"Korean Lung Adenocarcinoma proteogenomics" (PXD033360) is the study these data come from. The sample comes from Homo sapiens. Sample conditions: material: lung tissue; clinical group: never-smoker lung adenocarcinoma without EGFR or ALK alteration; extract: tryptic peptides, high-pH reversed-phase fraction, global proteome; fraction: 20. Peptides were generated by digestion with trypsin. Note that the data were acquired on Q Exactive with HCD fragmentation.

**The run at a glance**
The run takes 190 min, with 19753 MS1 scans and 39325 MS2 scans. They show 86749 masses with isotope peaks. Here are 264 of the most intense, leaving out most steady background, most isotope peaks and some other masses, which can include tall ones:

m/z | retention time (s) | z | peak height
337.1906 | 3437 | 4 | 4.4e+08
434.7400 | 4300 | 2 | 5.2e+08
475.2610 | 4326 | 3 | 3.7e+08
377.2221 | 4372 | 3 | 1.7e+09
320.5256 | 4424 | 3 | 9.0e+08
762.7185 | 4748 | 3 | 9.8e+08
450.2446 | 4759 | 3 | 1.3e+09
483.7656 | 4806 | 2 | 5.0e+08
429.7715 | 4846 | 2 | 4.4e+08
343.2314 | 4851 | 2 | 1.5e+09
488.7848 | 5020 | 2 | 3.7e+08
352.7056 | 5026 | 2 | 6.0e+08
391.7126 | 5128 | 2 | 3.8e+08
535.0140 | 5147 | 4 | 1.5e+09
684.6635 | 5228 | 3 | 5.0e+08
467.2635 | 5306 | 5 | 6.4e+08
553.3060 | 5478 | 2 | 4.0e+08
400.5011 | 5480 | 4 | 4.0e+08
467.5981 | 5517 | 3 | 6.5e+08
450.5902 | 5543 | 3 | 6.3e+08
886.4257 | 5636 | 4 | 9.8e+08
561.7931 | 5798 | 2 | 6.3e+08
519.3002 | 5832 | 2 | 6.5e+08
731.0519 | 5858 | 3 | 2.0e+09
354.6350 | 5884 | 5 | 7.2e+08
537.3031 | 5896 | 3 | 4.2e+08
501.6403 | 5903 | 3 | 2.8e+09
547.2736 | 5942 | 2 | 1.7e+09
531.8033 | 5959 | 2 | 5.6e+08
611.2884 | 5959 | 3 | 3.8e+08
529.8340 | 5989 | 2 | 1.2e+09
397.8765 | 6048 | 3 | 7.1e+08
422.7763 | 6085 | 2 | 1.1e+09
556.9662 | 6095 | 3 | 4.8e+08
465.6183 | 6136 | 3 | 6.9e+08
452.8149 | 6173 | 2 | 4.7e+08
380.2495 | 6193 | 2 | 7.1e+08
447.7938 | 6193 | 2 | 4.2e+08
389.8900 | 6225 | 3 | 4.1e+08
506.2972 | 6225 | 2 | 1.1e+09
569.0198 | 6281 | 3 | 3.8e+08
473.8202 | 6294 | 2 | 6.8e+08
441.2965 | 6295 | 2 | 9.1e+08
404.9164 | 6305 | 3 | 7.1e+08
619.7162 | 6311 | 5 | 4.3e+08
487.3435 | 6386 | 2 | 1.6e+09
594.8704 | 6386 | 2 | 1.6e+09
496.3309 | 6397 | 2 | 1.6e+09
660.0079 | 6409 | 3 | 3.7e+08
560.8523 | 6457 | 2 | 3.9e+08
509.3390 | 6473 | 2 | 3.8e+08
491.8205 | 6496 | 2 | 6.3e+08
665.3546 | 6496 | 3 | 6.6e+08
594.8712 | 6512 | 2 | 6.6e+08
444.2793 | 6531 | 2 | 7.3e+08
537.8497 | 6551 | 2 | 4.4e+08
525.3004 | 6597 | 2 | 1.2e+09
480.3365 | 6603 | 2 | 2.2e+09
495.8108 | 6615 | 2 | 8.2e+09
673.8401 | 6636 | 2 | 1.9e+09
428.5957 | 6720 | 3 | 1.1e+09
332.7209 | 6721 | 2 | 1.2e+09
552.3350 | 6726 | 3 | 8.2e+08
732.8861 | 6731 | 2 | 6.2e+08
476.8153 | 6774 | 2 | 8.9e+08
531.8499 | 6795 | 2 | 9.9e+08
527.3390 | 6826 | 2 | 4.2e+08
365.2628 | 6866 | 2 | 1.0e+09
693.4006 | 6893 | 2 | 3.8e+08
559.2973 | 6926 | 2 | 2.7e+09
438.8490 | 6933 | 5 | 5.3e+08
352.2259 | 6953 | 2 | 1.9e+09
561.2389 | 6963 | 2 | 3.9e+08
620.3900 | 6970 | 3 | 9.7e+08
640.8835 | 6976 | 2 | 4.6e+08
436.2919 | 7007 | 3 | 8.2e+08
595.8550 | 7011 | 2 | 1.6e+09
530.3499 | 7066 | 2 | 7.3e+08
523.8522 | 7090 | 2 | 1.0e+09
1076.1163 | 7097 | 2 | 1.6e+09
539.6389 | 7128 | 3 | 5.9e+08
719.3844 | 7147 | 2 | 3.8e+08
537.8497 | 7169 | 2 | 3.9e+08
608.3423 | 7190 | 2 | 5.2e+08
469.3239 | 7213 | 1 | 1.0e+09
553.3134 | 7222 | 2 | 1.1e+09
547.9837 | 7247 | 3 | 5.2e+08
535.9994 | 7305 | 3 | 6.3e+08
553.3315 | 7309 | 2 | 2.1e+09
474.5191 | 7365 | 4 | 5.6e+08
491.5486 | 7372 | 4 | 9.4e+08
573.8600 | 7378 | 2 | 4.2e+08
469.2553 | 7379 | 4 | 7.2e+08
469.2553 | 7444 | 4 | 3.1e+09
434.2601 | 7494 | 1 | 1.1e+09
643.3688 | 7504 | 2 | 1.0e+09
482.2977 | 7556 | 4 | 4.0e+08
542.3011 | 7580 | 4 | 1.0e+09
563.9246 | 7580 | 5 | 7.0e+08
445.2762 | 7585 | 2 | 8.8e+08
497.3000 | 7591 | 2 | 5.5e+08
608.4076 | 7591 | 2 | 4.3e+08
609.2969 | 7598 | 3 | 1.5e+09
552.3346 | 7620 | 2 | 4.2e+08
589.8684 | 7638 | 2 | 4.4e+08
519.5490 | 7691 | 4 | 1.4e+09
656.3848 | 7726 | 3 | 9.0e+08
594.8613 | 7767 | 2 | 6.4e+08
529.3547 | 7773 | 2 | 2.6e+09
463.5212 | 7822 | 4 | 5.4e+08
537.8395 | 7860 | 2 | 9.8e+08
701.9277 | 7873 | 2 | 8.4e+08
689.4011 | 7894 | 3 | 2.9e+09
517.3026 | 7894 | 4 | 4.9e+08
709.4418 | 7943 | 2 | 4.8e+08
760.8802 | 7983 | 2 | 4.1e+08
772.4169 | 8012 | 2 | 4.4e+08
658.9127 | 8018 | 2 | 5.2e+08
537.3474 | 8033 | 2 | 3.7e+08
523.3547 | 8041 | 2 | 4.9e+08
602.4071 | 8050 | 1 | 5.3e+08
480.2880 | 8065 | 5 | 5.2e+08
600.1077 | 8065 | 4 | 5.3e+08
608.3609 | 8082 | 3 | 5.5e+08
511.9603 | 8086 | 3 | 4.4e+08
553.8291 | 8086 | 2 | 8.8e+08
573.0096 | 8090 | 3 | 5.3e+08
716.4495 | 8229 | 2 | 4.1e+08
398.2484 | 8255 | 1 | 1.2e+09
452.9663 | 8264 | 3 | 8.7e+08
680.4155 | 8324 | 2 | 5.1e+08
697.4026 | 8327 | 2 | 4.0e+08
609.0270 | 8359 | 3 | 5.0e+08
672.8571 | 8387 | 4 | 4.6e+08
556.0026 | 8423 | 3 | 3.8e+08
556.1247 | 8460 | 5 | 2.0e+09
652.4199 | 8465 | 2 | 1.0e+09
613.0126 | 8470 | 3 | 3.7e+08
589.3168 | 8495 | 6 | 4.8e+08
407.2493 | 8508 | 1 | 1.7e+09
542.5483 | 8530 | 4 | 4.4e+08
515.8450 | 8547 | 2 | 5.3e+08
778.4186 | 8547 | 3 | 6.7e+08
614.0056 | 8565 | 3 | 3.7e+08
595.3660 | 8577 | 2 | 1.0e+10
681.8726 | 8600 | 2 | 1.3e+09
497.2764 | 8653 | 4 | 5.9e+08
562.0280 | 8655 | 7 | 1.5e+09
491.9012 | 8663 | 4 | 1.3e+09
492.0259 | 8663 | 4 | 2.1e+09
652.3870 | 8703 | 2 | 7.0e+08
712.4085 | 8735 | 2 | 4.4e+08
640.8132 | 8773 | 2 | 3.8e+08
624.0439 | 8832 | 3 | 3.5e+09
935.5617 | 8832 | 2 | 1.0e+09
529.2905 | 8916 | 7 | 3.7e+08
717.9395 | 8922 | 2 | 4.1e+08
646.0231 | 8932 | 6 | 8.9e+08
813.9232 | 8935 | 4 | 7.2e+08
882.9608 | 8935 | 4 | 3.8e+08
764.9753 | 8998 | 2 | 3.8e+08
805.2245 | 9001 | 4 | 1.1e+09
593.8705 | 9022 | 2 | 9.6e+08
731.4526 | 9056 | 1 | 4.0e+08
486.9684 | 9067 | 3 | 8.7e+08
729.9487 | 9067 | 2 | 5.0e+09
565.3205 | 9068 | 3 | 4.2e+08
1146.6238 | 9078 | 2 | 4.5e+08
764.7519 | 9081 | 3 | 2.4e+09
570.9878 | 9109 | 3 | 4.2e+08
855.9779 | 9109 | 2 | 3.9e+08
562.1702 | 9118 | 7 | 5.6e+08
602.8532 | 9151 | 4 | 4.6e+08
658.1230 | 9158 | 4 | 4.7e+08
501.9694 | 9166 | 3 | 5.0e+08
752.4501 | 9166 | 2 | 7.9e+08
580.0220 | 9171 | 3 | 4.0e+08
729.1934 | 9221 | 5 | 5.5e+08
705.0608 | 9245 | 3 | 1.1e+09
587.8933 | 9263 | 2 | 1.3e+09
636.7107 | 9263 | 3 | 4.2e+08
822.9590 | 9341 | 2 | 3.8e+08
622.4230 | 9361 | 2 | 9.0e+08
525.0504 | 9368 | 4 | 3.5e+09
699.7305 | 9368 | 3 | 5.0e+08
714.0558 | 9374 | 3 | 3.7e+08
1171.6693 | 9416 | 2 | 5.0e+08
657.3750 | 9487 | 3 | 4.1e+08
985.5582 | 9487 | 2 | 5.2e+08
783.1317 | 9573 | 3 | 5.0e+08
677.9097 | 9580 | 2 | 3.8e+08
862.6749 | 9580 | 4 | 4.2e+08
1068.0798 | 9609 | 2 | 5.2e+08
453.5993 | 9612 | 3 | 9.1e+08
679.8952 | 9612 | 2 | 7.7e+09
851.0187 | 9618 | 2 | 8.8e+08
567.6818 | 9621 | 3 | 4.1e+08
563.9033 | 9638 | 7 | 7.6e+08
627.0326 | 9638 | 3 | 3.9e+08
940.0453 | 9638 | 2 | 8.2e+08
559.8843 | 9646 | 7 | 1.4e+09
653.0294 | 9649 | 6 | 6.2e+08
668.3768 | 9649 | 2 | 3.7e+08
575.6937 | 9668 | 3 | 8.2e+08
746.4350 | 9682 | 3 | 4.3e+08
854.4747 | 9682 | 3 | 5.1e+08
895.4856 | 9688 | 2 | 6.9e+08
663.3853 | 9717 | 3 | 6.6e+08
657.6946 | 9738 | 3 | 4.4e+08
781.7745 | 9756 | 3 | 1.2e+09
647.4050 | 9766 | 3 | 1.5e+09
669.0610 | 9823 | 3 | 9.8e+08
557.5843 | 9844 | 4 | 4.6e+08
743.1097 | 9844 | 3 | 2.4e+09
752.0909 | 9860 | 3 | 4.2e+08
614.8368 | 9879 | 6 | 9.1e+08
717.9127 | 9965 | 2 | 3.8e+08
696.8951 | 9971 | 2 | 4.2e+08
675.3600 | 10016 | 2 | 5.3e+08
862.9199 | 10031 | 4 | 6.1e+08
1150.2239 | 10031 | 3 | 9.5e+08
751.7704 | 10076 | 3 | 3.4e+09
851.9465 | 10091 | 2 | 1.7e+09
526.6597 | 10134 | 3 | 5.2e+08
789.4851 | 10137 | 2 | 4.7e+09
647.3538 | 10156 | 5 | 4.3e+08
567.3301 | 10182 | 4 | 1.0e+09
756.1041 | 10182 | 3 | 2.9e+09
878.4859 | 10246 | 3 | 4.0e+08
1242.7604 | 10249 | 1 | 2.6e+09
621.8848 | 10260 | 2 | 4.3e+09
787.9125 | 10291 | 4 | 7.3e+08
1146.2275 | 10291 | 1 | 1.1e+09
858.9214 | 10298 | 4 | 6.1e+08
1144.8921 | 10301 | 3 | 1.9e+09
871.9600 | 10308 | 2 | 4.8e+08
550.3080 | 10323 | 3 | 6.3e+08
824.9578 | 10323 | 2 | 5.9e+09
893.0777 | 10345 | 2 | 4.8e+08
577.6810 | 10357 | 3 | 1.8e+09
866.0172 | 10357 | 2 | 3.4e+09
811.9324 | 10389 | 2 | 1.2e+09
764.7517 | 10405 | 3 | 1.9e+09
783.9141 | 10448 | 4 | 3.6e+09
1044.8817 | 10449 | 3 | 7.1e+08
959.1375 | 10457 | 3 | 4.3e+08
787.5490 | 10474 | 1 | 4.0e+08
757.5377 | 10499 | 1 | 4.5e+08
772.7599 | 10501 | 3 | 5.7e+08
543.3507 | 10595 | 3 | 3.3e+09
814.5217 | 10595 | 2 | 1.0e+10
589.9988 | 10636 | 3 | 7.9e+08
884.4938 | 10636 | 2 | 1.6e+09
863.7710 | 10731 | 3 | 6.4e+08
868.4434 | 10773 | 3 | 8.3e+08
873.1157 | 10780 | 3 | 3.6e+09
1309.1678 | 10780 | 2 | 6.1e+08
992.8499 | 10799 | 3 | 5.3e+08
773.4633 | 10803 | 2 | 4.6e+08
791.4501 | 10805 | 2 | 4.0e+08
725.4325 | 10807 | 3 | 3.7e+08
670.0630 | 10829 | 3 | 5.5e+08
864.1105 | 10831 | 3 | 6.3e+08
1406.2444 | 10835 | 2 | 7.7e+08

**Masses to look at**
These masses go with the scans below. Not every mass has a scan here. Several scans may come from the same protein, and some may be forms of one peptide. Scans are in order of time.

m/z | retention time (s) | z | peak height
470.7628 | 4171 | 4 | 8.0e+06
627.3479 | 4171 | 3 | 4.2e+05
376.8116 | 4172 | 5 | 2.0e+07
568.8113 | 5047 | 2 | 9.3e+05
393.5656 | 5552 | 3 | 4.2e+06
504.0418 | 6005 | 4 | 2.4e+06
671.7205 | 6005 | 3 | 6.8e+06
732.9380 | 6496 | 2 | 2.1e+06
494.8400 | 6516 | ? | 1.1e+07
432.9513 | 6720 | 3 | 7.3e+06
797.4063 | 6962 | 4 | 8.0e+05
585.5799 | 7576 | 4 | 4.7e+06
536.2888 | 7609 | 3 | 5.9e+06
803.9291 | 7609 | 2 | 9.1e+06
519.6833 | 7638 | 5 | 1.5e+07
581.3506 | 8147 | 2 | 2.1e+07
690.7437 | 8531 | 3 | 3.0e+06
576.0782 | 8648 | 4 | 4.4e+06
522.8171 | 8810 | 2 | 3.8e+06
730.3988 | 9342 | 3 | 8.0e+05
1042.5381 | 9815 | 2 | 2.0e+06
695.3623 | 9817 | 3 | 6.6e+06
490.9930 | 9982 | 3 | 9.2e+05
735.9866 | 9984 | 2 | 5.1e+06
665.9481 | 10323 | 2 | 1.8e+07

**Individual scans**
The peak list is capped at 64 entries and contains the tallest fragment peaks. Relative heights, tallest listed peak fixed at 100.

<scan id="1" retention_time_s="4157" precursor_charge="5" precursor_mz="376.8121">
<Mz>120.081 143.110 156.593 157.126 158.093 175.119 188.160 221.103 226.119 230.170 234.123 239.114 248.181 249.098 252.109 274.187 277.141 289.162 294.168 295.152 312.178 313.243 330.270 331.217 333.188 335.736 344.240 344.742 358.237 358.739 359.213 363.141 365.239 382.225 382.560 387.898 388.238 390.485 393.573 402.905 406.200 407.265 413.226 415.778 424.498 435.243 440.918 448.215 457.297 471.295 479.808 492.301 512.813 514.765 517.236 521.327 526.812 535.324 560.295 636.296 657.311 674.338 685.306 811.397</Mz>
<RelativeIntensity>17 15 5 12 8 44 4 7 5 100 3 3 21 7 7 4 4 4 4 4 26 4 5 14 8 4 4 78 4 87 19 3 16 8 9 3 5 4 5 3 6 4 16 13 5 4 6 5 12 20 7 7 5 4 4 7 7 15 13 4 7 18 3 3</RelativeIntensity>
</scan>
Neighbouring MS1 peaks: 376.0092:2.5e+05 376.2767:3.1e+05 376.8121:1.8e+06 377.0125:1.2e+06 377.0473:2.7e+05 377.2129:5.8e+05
Assigned peaks: 230.170: whole tag, 358.739: b2++, 175.119: y1, 312.178: y2, 471.295: b4++, 359.213: b1, 674.338: y5, 120.081: immonium F, 413.226: y3, 535.324: b5++, 331.217: a1, 560.295: y4, 158.093: y1-NH3, 526.812: b5-NH3++, 657.311: y5-NH3, 221.103: TH-H2O internal, 252.109: HN internal, 406.200: y6++, 440.918: b7+++, 226.119: PQ internal, 156.593: y2++, 294.168: y2-H2O, 295.152: y2-NH3, 407.265: b3++, 402.905: b6+++, 239.114: TH internal, 811.397: y6
Best candidate: [+229.1629]-EK[+229.1629]PQQHNFTHR (0.99)

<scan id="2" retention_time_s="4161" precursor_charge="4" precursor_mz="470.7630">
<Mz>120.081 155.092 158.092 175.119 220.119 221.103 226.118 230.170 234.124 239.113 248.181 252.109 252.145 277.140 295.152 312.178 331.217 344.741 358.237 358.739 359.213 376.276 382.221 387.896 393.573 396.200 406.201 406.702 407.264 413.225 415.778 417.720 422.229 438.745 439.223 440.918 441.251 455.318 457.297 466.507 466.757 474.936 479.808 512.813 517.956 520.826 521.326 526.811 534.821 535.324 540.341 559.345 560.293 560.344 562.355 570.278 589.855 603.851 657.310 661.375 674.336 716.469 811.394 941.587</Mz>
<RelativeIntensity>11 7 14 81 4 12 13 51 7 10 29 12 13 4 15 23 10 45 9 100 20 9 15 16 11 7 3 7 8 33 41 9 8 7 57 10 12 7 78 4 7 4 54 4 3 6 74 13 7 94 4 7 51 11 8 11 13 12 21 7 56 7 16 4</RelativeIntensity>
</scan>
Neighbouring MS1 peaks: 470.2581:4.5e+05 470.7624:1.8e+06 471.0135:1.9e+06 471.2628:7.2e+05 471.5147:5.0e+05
The same neutral mass as scan 1, in a different charge state and at about the same time. Recurring here: scan 1's b7+++, y1, y2, y3, y4, y5, y6 and y6++.
Assigned peaks: 358.739: b2++, 535.324: b5++, 175.119: y1, 674.336: y5, 230.170: whole tag, 560.293: y4, 413.225: y3, 312.178: y2, 657.310: y5-NH3, 359.213: b1, 811.394: y6, 295.152: y2-NH3, 158.092: y1-NH3, 226.118: PQ internal, 526.811: b5-NH3++, 603.851: b6++, 221.103: TH-H2O internal, 252.109: HN internal, 441.251: b7+++ iso1, 120.081: immonium F, 331.217: a1, 440.918: b7+++, 239.113: TH internal, 407.264: b3++, 396.200: y3-NH3, 466.757: precursor-NH3++++ iso1, 716.469: b2, 455.318: K[+229.1629]P internal, 941.587: b4, 466.507: precursor-NH3++++, 406.201: y6++
Best candidate: [+229.1629]-EK[+229.1629]PQQHNFTHR (0.99)

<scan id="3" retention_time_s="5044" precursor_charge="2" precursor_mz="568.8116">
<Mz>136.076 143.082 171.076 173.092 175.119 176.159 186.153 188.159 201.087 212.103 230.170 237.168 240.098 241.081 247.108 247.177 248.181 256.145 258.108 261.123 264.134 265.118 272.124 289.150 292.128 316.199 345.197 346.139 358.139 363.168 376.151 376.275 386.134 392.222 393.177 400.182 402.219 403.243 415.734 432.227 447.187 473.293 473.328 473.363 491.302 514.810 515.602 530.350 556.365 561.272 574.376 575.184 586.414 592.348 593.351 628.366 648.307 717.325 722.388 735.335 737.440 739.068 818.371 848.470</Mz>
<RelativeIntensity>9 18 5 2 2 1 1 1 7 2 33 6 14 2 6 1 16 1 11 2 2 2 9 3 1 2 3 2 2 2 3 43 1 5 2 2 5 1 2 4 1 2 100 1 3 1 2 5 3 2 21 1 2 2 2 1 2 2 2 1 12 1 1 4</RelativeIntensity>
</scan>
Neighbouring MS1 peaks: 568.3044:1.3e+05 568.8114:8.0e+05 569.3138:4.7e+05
Assigned peaks: 473.328: y2, 376.275: y1, 230.170: whole tag, 574.376: y3, 143.082: b2, 240.098: EQ-H2O internal, 737.440: y4, 258.108: EQ internal, 272.124: b3, 136.076: immonium Y, 201.087: AE internal, 247.108: YT-H2O internal, 848.470: y5-NH3, 556.365: y3-H2O, 400.182: b4, 265.118: YT internal, 173.092: AE-CO internal, 264.134: QY-CO internal, 393.177: QYT internal, 292.128: QY internal
Best candidate: AAEQYTPK[+229.1629] (0.99)

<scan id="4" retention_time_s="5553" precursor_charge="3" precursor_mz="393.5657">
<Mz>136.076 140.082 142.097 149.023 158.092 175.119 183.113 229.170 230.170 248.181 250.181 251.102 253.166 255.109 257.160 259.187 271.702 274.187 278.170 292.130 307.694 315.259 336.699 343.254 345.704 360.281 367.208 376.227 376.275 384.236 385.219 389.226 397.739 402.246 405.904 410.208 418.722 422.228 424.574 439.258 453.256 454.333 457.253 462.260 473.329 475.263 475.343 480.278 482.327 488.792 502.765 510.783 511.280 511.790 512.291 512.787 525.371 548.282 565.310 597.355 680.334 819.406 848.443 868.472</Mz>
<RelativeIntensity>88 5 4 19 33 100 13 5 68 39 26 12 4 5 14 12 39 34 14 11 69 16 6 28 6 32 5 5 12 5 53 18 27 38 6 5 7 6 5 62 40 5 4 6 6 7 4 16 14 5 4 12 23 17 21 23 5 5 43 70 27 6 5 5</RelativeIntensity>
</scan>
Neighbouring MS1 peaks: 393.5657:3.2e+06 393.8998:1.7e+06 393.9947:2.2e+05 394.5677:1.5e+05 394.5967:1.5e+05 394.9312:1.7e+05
Assigned peaks: 175.119: y1, 136.076: immonium Y, 597.355: b3-NH3, 307.694: b3++, 230.170: whole tag, 385.219: y3-NH3, 565.310: y4, 453.256: b5++, 402.246: y3, 274.187: y2, 158.092: y1-NH3, 343.254: b1, 680.334: y5, 250.181: b2++, 389.226: b4++, 315.259: a1, 257.160: y2-NH3, 482.327: b2-NH3, 292.130: YQ internal, 418.722: y6++, 819.406: y6-NH3, 410.208: y6-NH3++, 548.282: y4-NH3, 384.236: y3-H2O
Best candidate: [+229.1629]-LRDYQVR (0.99)

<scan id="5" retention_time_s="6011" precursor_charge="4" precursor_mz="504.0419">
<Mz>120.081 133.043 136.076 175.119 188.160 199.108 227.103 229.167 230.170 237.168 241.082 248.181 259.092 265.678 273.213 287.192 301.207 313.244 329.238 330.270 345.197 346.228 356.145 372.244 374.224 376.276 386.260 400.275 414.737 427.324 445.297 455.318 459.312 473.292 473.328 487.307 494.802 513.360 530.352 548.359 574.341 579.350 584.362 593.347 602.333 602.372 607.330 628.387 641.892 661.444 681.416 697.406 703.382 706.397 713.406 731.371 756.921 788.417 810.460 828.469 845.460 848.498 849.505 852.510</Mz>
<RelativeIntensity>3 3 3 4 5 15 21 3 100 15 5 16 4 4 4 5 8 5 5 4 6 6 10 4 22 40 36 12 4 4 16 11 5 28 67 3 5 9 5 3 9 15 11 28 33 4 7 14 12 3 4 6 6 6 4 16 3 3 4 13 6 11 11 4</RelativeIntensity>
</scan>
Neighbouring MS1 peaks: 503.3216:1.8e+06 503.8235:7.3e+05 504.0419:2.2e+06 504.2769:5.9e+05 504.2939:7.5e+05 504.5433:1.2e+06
Assigned peaks: 230.170: whole tag, 473.328: y2, 376.276: y1, 602.333: b4, 473.292: b3, 593.347: b7++, 374.224: b2, 227.103: EP internal, 445.297: a3, 731.371: b5, 237.168: y2++, 199.108: EP-CO internal, 828.469: y5, 641.892: y7++, 455.318: y2-H2O, 584.362: y3-H2O, 356.145: EEP internal, 574.341: a4, 346.228: a2, 706.397: b9++, 703.382: a5, 697.406: y8-H2O++, 241.082: EE-H2O internal, 287.192: b1, 602.372: y3, 713.406: y4-H2O, 414.737: y5++, 681.416: EPK[+229.1629]P internal, 810.460: y5-H2O, 259.092: EE internal
Best candidate: [+229.1629]-GSVEEPK[+229.1629]PEEPK[+229.1629] (0.99)

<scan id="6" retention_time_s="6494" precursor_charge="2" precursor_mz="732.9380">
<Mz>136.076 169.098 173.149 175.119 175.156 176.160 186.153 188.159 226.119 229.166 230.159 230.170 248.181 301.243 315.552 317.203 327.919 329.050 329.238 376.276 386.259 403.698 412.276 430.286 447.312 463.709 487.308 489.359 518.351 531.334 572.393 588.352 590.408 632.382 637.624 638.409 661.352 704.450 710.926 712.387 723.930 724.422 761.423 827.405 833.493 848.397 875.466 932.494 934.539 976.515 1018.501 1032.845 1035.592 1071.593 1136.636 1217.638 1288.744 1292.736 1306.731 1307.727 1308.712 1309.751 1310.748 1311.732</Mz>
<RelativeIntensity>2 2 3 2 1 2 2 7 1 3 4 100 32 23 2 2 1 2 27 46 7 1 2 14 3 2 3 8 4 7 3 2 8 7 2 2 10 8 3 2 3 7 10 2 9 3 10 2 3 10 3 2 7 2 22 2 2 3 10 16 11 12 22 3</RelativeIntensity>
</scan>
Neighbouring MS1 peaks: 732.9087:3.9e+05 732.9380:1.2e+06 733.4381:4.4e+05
Assigned peaks: 230.170: whole tag, 376.276: y1, 329.238: b1, 301.243: a1, 1136.636: y8, 430.286: b2, 976.515: b7, 875.466: b6, 761.423: b5, 833.493: y5, 704.450: y4, 590.408: y3, 489.359: y2, 724.422: precursor-NH3++, 632.382: b4, 1035.592: y7, 531.334: b3, 723.930: precursor-H2O++, 572.393: y3-H2O, 934.539: y6, 1071.593: b8-H2O, 412.276: b2-H2O
Best candidate: [+229.1629]-VTTTENTIK[+229.1629] (0.99)

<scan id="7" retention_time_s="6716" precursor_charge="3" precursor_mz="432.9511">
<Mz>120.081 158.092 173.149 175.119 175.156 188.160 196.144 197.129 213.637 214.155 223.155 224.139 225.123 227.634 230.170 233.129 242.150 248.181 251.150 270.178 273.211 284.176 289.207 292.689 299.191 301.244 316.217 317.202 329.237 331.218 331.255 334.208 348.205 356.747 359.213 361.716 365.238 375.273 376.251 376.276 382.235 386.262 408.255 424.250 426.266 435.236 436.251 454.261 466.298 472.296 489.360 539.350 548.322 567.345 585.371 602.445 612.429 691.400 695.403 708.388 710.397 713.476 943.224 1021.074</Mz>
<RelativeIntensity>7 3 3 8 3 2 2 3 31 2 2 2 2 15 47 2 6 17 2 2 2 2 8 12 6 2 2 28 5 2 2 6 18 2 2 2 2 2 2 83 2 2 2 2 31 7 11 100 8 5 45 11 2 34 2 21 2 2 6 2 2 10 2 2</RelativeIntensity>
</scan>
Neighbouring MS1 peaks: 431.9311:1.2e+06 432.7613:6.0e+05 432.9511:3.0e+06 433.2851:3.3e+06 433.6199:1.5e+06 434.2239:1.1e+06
Assigned peaks: 454.261: b2, 376.276: y1, 230.170: whole tag, 489.360: y2, 567.345: b3, 426.266: a2, 317.202: b1, 602.445: y3, 348.205: b4++, 227.634: b2++, 436.251: b2-H2O, 539.350: a3, 713.476: y4-NH3, 289.207: a1, 242.150: LQ internal, 695.403: b4, 214.155: LQ-CO internal, 284.176: b3++, 251.150: HL internal, 223.155: HL-CO internal
Best candidate: [+229.1629]-SHLQLIK[+229.1629] (0.99)

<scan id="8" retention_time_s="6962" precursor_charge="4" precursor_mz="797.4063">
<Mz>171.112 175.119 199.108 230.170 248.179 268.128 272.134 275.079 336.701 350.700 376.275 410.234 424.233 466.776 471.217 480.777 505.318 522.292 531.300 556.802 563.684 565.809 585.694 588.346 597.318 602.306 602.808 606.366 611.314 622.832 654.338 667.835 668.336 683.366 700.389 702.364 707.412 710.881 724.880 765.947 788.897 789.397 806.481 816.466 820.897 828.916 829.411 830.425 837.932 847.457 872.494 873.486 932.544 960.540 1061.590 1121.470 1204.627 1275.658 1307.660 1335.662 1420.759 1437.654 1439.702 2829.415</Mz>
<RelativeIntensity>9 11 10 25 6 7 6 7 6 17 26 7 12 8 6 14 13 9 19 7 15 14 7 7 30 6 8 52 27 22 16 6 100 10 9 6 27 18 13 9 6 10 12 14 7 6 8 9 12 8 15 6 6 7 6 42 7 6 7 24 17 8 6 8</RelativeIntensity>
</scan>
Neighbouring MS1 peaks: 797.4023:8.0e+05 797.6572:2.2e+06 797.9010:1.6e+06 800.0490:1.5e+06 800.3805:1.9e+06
Assigned peaks: 668.336: b9++, 606.366: y3, 611.314: b8++, 707.412: y4, 376.275: y1, 230.170: whole tag, 1335.662: b9, 531.300: b7++, 350.700: b4++, 480.777: b6++, 505.318: y2, 724.880: b10++, 424.233: b5++, 806.481: y5, 683.366: b4-NH3, 199.108: PT internal, 171.112: PT-CO internal, 700.389: b4, 522.292: b7-H2O++, 830.425: b5-NH3, 602.808: b8-NH3++, 847.457: b5, 960.540: b6, 275.079: C[+57.0215]N internal, 1204.627: y9-CH4SO, 932.544: a6, 602.306: b8-H2O++, 471.217: PTSNA internal, 1061.590: b7
Best candidate: [+229.1629]-RNAEFLTC[+57.0215]NIPTSNASNNM[+15.9949]VTTEK[+229.1629] (0.99)

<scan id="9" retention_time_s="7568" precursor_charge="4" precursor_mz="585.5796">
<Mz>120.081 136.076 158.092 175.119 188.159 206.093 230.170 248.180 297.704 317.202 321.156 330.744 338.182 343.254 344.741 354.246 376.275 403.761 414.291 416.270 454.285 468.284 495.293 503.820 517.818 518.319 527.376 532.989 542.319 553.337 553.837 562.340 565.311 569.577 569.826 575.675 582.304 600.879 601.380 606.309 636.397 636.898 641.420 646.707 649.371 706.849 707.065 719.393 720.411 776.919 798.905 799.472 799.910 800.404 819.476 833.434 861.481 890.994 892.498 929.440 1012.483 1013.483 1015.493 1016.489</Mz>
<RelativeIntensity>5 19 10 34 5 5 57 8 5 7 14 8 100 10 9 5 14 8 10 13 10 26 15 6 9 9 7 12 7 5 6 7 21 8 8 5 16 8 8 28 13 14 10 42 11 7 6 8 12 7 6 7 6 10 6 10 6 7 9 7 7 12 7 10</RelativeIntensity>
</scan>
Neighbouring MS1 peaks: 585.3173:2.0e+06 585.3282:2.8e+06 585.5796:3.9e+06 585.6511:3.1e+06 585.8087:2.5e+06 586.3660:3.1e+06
Assigned peaks: 230.170: whole tag, 376.275: y1, 636.898: y9++ iso1, 416.270: b2, 636.397: y9++, 601.380: y3-NH3, 600.879: y8++, 929.440: b7, 317.202: b1
Best candidate: [+229.1629]-SVPEDDGHALLAERIEK[+229.1629] isolated at M+2 (0.80)

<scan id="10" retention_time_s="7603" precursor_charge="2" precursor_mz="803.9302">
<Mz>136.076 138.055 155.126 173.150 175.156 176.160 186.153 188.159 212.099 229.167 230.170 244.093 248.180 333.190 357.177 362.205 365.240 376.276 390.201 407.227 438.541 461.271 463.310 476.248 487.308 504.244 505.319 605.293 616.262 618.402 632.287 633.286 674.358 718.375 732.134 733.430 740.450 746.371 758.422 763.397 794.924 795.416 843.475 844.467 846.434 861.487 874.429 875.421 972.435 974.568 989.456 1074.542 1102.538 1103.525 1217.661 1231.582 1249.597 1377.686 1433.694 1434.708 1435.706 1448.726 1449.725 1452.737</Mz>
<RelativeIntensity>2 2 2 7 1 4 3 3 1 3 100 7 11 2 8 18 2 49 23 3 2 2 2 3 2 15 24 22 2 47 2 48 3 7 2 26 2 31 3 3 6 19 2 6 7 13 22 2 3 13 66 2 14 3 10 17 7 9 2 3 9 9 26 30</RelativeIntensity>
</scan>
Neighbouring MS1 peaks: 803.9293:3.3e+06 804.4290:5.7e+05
Assigned peaks: 230.170: whole tag, 989.456: b6, 376.276: y1, 633.286: b3, 618.402: y3, 746.371: b4, 733.430: y4, 505.319: y2, 390.201: b1, 605.293: a3, 874.429: b5, 795.416: precursor-NH3++, 362.205: a1, 1231.582: b8, 504.244: b2, 1102.538: b7, 861.487: y5, 974.568: y6, 1217.661: y8, 357.177: NEL internal, 718.375: a4, 846.434: a5, 244.093: NE internal, 794.924: precursor-H2O++, 844.467: y5-NH3, 476.248: a2, 972.435: b6-NH3, 843.475: y5-H2O, 616.262: b3-NH3, 1074.542: a7, 487.308: y2-H2O
Best candidate: [+229.1629]-C[+57.0215]NELQDIEK[+229.1629] (0.99)

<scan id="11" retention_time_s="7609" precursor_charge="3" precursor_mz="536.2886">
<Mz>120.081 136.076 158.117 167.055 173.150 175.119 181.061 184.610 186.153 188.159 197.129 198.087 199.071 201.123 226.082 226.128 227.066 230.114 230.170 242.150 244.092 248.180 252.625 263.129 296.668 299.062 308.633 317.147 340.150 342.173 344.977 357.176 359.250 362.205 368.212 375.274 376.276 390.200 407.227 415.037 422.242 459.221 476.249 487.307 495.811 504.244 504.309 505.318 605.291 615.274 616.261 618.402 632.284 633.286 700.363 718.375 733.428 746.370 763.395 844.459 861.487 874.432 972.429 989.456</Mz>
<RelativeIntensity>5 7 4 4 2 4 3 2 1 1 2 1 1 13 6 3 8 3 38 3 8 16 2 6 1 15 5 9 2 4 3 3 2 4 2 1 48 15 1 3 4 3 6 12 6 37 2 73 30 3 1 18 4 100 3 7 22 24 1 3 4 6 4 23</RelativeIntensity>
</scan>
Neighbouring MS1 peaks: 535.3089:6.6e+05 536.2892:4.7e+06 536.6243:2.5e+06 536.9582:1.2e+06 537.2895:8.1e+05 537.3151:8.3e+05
Same neutral mass as scan 10, in a different charge state and at about the same time. Recurring here: scan 10's b4, b5, b6, y1, y2, y3, y4 and y5.
Assigned peaks: 633.286: b3, 505.318: y2, 376.276: y1, 230.170: whole tag, 504.244: b2, 605.291: a3, 746.370: b4, 989.456: b6, 733.428: y4, 618.402: y3, 390.200: b1, 487.307: y2-H2O, 244.092: NE internal, 718.375: a4, 476.249: a2, 226.082: NE-H2O internal, 874.432: b5, 362.205: a1, 422.242: y5-H2O++, 861.487: y5, 972.429: b6-NH3, 844.459: y5-NH3, 615.274: b3-H2O, 242.150: LQ internal, 357.176: NEL internal, 359.250: y1-NH3, 616.261: b3-NH3
Best candidate: [+229.1629]-C[+57.0215]NELQDIEK[+229.1629] (0.99)

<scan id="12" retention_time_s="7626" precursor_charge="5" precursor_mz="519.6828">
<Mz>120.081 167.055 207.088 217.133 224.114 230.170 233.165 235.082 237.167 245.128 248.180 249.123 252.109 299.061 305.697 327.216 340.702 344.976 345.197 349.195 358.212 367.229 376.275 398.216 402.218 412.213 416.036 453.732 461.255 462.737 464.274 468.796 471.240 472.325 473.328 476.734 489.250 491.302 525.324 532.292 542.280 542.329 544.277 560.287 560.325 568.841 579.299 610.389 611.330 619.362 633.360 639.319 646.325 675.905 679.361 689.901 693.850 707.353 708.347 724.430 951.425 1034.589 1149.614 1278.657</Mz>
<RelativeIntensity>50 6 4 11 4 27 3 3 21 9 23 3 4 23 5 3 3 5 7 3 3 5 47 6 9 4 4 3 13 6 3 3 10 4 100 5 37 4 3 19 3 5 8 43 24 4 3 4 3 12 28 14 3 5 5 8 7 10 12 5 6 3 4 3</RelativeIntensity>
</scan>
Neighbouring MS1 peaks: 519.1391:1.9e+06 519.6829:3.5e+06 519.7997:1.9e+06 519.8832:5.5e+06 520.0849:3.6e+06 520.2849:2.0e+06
Assigned peaks: 473.328: y2, 120.081: immonium F, 376.275: y1, 560.287: b4, 489.250: b3, 230.170: whole tag, 237.167: y2++, 532.292: a4, 639.319: b10++, 461.255: a3, 217.133: PF-CO internal, 471.240: b3-H2O, 707.353: b5, 245.128: PF internal, 402.218: b2, 345.197: b1, 951.425: b7, 542.329: y7++, 305.697: y3++, 679.361: a5, 724.430: y4, 610.389: y3, 224.114: NH-CO internal, 252.109: NH internal, 468.796: y6++, 358.212: PFI internal, 327.216: GLR internal, 542.280: b4-H2O, 464.274: GLRH internal
Best candidate: [+229.1629]-DGSAFEDGLRHPFIVNHPK[+229.1629] (0.99)

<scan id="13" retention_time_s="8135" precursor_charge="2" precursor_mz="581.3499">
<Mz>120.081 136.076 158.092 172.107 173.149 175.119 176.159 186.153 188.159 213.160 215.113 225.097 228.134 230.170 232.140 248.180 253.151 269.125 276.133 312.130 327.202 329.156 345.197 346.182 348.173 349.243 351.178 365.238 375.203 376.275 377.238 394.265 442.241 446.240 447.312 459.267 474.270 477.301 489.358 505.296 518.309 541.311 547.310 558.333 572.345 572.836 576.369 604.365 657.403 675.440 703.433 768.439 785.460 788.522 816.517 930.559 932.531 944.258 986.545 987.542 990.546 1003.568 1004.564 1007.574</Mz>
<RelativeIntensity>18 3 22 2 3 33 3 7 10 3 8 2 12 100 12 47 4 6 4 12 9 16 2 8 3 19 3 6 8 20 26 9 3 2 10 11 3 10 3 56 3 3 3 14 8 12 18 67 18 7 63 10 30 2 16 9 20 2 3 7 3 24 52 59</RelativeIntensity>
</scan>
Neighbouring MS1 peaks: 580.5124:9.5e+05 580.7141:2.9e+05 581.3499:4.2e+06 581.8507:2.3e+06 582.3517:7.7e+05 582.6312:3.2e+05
Assigned peaks: 230.170: whole tag, 604.365: b3, 703.433: b4, 505.296: b2, 175.119: y1, 785.460: y7, 377.238: b1, 158.092: y1-NH3, 349.243: a1, 657.403: y6, 120.081: immonium F, 576.369: a3, 816.517: b5, 329.156: y3-NH3, 558.333: y5, 228.134: QV internal, 572.836: precursor-NH3++, 232.140: y2, 459.267: y4, 768.439: y7-NH3, 477.301: a2, 327.202: QVV internal, 930.559: b6, 572.345: precursor-H2O++, 215.113: y2-NH3, 346.182: y3, 675.440: a4, 442.241: y4-NH3, 213.160: VI internal, 541.311: y5-NH3, 788.522: a5
Best candidate: [+229.1629]-FQVVINGR (0.99)

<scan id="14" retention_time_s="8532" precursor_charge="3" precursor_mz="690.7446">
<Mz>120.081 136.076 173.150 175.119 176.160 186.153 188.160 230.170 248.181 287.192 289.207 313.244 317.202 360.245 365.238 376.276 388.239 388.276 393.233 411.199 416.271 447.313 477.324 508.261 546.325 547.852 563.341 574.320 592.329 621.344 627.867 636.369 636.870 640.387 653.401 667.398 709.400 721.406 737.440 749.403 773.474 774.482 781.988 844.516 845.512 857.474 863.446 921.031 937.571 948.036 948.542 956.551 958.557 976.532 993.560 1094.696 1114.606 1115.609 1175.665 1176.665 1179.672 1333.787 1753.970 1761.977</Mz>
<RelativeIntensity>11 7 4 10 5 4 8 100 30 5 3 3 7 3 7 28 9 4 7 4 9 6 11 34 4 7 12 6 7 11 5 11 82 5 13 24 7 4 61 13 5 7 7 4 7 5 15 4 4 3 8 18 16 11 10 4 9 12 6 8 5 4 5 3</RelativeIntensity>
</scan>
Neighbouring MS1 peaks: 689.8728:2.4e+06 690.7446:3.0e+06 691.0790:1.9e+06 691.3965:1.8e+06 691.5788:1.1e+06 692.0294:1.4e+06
Assigned peaks: 230.170: whole tag, 737.440: y4, 508.261: b2, 376.276: y1, 667.398: b7++, 863.446: b5, 749.403: b4, 477.324: y2, 976.532: b6, 621.344: b3, 547.852: y5++, 136.076: immonium Y, 393.233: b1, 365.238: a1, 781.988: y9++, 640.387: y3, 773.474: y9-NH3++, 1094.696: y5, 721.406: a4, 1333.787: b7
Best candidate: [+229.1629]-YDLQNLK[+229.1629]PYTK[+229.1629] (0.99)

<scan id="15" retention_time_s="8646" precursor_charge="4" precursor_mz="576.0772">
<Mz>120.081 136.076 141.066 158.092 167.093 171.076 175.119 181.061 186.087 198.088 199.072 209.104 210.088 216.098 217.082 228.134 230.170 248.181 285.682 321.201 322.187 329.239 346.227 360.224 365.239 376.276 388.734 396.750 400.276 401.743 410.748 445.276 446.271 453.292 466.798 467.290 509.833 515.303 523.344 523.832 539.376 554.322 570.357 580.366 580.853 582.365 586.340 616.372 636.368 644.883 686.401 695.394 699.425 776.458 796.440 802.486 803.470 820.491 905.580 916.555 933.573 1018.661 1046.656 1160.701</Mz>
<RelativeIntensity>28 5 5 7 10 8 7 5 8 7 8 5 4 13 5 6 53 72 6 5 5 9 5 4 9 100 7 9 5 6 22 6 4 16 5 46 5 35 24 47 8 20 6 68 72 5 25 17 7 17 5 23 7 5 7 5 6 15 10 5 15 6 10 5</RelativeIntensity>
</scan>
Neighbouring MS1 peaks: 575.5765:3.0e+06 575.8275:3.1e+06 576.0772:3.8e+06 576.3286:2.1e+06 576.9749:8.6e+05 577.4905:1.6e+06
Assigned peaks: 376.276: y1, 580.853: b8++, 580.366: y3, 230.170: whole tag, 523.832: b7++, 467.290: b6++, 120.081: immonium F, 523.344: y2, 695.394: y4, 410.748: b5++, 616.372: b9++, 644.883: b10++, 820.491: b5, 933.573: b6, 216.098: TN internal, 1046.656: b7, 905.580: a6, 186.087: NA internal, 199.072: TD-H2O internal, 796.440: y5, 158.092: NA-CO internal, 636.368: b10-NH3++, 198.088: TN-H2O internal, 401.743: b5-H2O++, 1018.661: a7, 228.134: LN internal, 1160.701: b8, 217.082: TD internal, 686.401: b11-H2O++, 136.076: immonium Y, 360.224: b4++
Best candidate: [+229.1629]-RVYATILNAGTNTDGFK[+229.1629] isolated at M+2 (0.98)

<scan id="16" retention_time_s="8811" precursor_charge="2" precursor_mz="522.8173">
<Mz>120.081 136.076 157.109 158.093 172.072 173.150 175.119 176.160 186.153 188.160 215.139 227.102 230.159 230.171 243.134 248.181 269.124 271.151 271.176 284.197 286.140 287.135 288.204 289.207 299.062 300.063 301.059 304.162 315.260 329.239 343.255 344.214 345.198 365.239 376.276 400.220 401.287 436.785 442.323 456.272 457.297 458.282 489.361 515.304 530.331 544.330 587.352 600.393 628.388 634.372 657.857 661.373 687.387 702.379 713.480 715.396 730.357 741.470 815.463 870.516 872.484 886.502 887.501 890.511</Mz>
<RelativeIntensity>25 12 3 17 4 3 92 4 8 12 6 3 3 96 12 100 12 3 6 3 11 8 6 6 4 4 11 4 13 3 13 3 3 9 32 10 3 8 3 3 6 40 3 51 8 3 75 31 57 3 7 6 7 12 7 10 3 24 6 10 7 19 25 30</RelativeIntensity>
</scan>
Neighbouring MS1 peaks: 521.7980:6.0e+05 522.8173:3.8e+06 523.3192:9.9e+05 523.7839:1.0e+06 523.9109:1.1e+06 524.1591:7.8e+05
Assigned peaks: 230.171: whole tag, 175.119: y1, 587.352: y5, 628.388: b4, 515.304: b3, 458.282: b2, 600.393: a4, 741.470: b5, 158.093: y1-NH3, 315.260: a1, 343.255: b1, 702.379: y6, 243.134: LE internal, 286.140: DGI internal, 870.516: b6, 400.220: y3-NH3, 530.331: y4, 287.135: y2-NH3, 713.480: a5, 215.139: LE-CO internal, 304.162: y2, 157.109: y1-H2O, 284.197: GIL internal
Best candidate: [+229.1629]-IDGILER (0.95)

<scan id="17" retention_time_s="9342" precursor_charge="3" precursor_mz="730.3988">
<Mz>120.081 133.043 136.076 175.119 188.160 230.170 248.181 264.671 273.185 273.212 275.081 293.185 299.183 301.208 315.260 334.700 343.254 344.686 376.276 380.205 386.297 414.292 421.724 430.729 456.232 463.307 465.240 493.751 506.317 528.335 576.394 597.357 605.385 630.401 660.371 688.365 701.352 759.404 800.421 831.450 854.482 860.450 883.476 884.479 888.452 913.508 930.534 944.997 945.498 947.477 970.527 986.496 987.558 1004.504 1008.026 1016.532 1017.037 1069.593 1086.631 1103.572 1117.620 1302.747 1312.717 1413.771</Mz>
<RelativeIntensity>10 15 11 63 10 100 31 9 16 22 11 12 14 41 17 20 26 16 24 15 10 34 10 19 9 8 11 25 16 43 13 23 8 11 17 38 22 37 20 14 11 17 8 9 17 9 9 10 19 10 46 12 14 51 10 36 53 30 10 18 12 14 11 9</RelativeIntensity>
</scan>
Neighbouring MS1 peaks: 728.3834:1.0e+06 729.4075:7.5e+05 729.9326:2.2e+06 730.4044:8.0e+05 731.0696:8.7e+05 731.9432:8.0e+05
Assigned peaks: 230.170: whole tag, 175.119: y1, 1004.504: b8, 970.527: y8-NH3, 528.335: b3, 301.208: b1, 688.365: b4, 759.404: b5, 414.292: b2, 1069.593: y9-NH3, 701.352: y5-NH3, 273.212: a1, 800.421: y6-NH3, 945.498: y17++ iso1, 1103.572: b9, 860.450: b6, 888.452: y16++, 660.371: a4, 133.043: immonium C(cam), 987.558: y8, 986.496: b8-H2O, 275.081: NC[+57.0215] internal, 1312.717: y12-NH3, 944.997: y17++, 947.477: b7, 386.297: a2, 1086.631: y9, 913.508: y7-NH3, 1413.771: y13-NH3, 930.534: y7
Best candidate: [+229.1629]-AINC[+57.0215]ATSGVVGLVNC[+57.0215]LRR (0.99)
Another precursor seems to contribute: [+229.1629]-LYVYDLSK[+229.1629], 2+, precursor 729.93. Ions: 376.276: y1, 463.307: y2, 506.317: b2, 576.394: y3, 605.385: b3, 854.482: y5, 883.476: b5

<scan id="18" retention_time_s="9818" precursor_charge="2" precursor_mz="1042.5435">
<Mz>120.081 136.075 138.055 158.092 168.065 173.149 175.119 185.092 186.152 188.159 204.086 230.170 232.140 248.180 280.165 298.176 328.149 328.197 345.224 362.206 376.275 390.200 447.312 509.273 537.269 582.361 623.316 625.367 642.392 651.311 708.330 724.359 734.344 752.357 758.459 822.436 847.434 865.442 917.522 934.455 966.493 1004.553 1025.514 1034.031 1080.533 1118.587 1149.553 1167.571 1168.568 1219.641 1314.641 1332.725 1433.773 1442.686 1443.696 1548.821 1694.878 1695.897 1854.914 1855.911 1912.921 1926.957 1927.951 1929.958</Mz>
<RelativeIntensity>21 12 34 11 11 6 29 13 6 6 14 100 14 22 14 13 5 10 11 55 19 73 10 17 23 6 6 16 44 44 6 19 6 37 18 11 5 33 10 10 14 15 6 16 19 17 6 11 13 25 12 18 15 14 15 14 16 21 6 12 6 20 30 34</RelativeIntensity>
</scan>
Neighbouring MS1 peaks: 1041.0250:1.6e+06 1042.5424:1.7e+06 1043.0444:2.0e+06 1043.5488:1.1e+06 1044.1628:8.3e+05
Assigned peaks: 230.170: whole tag, 390.200: b1, 362.206: a1, 642.392: y6, 651.311: b3, 752.357: b4, 865.442: b5, 175.119: y1, 1219.641: y11, 537.269: b2, 120.081: immonium F, 1080.533: b7, 724.359: a4, 1332.725: y12, 509.273: a2, 1118.587: y10, 1694.878: y15, 1034.031: precursor-NH3++, 625.367: y6-NH3, 1443.696: b10 iso1, 1004.553: y9, 1433.773: y13, 232.140: y2, 966.493: b6, 1442.686: b10, 280.165: PSL-H2O internal, 1168.568: b8 iso1, 298.176: PSL internal, 185.092: PS internal, 1314.641: b9, 158.092: y1-NH3, 1167.571: b8, 345.224: y3, 917.522: y8, 328.197: y3-NH3, 734.344: b4-H2O, 623.316: a3, 1149.553: b8-H2O, 847.434: b5-H2O
Best candidate: [+229.1629]-C[+57.0215]FNTLTNSFQPSLLGR (0.99)

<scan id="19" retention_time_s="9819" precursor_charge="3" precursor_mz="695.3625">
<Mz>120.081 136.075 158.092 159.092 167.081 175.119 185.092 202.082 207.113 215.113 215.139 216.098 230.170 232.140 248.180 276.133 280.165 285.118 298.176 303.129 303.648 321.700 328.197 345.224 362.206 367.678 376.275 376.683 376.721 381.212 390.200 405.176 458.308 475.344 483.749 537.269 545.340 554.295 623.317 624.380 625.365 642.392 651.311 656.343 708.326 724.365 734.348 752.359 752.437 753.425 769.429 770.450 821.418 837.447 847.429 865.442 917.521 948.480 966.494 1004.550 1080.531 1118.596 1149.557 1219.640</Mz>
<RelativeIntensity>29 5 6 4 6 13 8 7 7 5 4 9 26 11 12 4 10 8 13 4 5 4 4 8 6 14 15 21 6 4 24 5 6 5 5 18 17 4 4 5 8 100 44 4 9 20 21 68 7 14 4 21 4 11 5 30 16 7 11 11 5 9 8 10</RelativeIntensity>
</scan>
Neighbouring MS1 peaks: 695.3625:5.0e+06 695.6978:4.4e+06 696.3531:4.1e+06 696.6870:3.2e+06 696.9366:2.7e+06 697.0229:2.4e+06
The same neutral mass as scan 18, at another charge and at about the same time. Shared peaks include scan 18's y1, y2, y3, y6, y8, y9, y10 and y11.
Assigned peaks: 642.392: y6, 752.359: b4, 651.311: b3, 865.442: b5, 120.081: immonium F, 230.170: whole tag, 390.200: b1, 770.450: y7, 734.348: b4-H2O, 724.365: a4, 537.269: b2, 545.340: y5, 917.521: y8, 753.425: y7-NH3, 175.119: y1, 298.176: PSL internal, 966.494: b6, 232.140: y2, 1004.550: y9, 837.447: a5, 1219.640: y11, 280.165: PSL-H2O internal, 1118.596: y10, 216.098: NT internal, 285.118: TNS-H2O internal, 345.224: y3, 185.092: PS internal, 625.365: y6-NH3, 1149.557: b8-H2O, 948.480: b6-H2O, 752.437: y7-H2O, 202.082: NS internal, 376.721: y7-H2O++, 158.092: y1-NH3, 167.081: PS-H2O internal, 458.308: y4, 362.206: a1, 215.113: y2-NH3, 624.380: y6-H2O, 1080.531: b7, 847.429: b5-H2O, 328.197: y3-NH3, 623.317: a3, 276.133: FQ internal, 321.700: y6++, 303.129: TNS internal, 215.139: TL internal
Best candidate: [+229.1629]-C[+57.0215]FNTLTNSFQPSLLGR (0.99)

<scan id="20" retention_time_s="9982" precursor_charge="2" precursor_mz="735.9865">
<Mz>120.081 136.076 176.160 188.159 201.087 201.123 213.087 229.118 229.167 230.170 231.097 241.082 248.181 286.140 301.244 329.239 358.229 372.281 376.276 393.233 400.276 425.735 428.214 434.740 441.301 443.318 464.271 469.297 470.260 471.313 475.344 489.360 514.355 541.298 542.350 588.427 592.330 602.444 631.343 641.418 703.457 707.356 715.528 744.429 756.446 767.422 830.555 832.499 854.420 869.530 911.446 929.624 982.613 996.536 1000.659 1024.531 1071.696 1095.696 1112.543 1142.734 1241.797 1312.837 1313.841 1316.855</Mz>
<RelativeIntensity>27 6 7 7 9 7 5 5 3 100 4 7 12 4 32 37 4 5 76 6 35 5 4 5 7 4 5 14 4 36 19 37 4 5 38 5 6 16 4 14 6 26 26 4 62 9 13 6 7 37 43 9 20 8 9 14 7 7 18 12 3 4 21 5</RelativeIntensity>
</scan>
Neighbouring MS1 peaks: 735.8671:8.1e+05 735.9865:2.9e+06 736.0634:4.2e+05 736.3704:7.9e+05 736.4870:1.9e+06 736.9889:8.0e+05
Assigned peaks: 230.170: whole tag, 376.276: y1, 756.446: b6, 542.350: b4, 329.239: b1, 489.360: y2, 869.530: b7, 471.313: b3, 400.276: b2, 301.244: a1, 715.528: y4, 982.613: b8, 602.444: y3, 641.418: b5, 830.555: y5, 1142.734: y9, 929.624: y6, 1000.659: y7, 1095.696: b9, 1071.696: y8, 201.123: DL-CO internal, 372.281: a2, 229.118: DL internal, 443.318: a3, 514.355: a4, 286.140: AVD internal
Best candidate: [+229.1629]-VAAAVDLIIK[+229.1629] (0.99)

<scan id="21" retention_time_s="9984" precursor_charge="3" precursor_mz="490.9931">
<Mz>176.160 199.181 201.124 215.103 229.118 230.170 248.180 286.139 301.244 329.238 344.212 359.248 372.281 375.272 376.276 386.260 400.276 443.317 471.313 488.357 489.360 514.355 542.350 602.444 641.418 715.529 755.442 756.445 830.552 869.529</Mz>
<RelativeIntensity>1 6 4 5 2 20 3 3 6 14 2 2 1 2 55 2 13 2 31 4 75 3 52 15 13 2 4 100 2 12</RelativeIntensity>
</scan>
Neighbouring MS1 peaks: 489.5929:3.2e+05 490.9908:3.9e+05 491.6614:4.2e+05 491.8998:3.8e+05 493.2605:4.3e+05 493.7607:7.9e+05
The same neutral mass as scan 20, in a different charge state and at about the same time. Recurring here: scan 20's b5, b6, b7, y1, y2, y3, y4 and y5.
Assigned peaks: 756.445: b6, 489.360: y2, 376.276: y1, 542.350: b4, 471.313: b3, 230.170: whole tag, 602.444: y3, 329.238: b1, 641.418: b5, 400.276: b2, 869.529: b7, 301.244: a1, 215.103: VD internal, 201.124: DL-CO internal, 514.355: a4, 286.139: AVD internal, 229.118: DL internal, 830.552: y5, 359.248: y1-NH3, 715.529: y4, 443.317: a3, 372.281: a2
Best candidate: [+229.1629]-VAAAVDLIIK[+229.1629] (0.99)

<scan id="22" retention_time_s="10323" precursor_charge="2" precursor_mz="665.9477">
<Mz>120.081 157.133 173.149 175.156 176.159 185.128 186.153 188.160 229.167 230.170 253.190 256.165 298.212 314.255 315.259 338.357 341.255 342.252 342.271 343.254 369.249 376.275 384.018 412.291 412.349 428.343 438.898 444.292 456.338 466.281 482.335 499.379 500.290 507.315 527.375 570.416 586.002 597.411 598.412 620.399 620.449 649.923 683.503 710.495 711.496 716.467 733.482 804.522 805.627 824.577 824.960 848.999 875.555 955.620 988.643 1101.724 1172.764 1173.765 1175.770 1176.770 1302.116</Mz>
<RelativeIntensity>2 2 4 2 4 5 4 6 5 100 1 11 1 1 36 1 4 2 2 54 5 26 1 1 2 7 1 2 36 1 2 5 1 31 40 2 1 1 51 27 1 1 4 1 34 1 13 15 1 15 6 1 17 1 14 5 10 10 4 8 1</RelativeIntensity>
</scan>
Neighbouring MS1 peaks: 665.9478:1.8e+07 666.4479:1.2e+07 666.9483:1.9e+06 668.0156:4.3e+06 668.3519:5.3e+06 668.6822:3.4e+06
Assigned peaks: 230.170: whole tag, 343.254: b1, 598.412: b4, 527.375: b3, 315.259: a1, 456.338: b2, 711.496: b5, 507.315: y2, 620.399: y3, 376.275: y1, 875.555: y6, 824.577: b6, 804.522: y5, 988.643: y7, 733.482: y4, 256.165: LAA internal, 428.343: a2, 185.128: LA internal, 369.249: LAAI internal, 499.379: a3, 683.503: a5, 570.416: a4, 157.133: LA-CO internal, 955.620: b7, 298.212: AII internal
Best candidate: [+229.1629]-ILAAIIMK[+229.1629] (0.99)

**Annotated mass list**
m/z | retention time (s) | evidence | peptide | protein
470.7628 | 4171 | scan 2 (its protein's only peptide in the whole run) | [+229.1629]-EK[+229.1629]PQQHNFTHR | TBL2 (rests on one peptide)
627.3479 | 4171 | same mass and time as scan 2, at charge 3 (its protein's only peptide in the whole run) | [+229.1629]-EK[+229.1629]PQQHNFTHR | TBL2 (rests on one peptide)
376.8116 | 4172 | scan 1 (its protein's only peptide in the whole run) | [+229.1629]-EK[+229.1629]PQQHNFTHR | TBL2 (rests on one peptide)
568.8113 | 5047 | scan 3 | AAEQYTPK[+229.1629] | FASN
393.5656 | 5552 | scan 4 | [+229.1629]-LRDYQVR | SMARCA5
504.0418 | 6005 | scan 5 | [+229.1629]-GSVEEPK[+229.1629]PEEPK[+229.1629] | AKAP12
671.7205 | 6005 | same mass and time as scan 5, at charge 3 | [+229.1629]-GSVEEPK[+229.1629]PEEPK[+229.1629] | AKAP12
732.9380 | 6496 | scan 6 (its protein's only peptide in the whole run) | [+229.1629]-VTTTENTIK[+229.1629] | CRYBG3 (rests on one peptide)
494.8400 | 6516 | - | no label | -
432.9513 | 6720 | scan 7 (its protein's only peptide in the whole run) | [+229.1629]-SHLQLIK[+229.1629] | DOCK10 (rests on one peptide)
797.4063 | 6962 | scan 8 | [+229.1629]-RNAEFLTC[+57.0215]NIPTSNASNNM[+15.9949]VTTEK[+229.1629] | ADAR
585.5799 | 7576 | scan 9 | [+229.1629]-SVPEDDGHALLAERIEK[+229.1629] isolated at M+2 (uncertain) | AKAP12, if the peptide is right
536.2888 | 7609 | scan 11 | [+229.1629]-C[+57.0215]NELQDIEK[+229.1629] | SMARCA5 (or a close relative)
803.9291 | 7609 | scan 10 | [+229.1629]-C[+57.0215]NELQDIEK[+229.1629] | SMARCA5 (or a close relative)
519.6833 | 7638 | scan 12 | [+229.1629]-DGSAFEDGLRHPFIVNHPK[+229.1629] | ADAR
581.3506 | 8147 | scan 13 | [+229.1629]-FQVVINGR | ADAR
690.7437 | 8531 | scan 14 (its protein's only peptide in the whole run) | [+229.1629]-YDLQNLK[+229.1629]PYTK[+229.1629] | PTPRC (rests on one peptide)
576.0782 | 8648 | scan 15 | [+229.1629]-RVYATILNAGTNTDGFK[+229.1629] isolated at M+2 | FASN
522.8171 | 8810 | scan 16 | [+229.1629]-IDGILER | SMARCA5 (or a close relative)
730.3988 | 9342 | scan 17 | [+229.1629]-AINC[+57.0215]ATSGVVGLVNC[+57.0215]LRR | FASN
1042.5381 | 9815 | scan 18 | [+229.1629]-C[+57.0215]FNTLTNSFQPSLLGR | ADAR
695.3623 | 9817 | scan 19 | [+229.1629]-C[+57.0215]FNTLTNSFQPSLLGR | ADAR
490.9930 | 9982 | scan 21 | [+229.1629]-VAAAVDLIIK[+229.1629] | FASN
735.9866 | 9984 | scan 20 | [+229.1629]-VAAAVDLIIK[+229.1629] | FASN
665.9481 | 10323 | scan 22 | [+229.1629]-ILAAIIMK[+229.1629] | ADAR

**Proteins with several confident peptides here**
- Scans 3, 15, 17, 20 and 21: 4 peptides of Fatty acid synthase (FASN, P49327). These scans cover residues 241-257, 1445-1462, 2397-2406 and 2429-2436 of its 2511 residues.
- Scans 4, 10, 11 and 16: 3 peptides of SWI/SNF-related matrix-associated actin-dependent regulator of chromatin subfamily A member 5 (SMARCA5, O60264). These scans cover residues 180-186, 674-680 and 891-899 of its 1052 residues. 2 of the peptides could also come from a close relative.
- Scans 8, 12, 13, 18, 19 and 22: 5 peptides of Double-stranded RNA-specific adenosine deaminase (ADAR, P55265). These scans cover residues 385-408, 537-544, 851-866, 868-875 and 1087-1105 of its 1226 residues.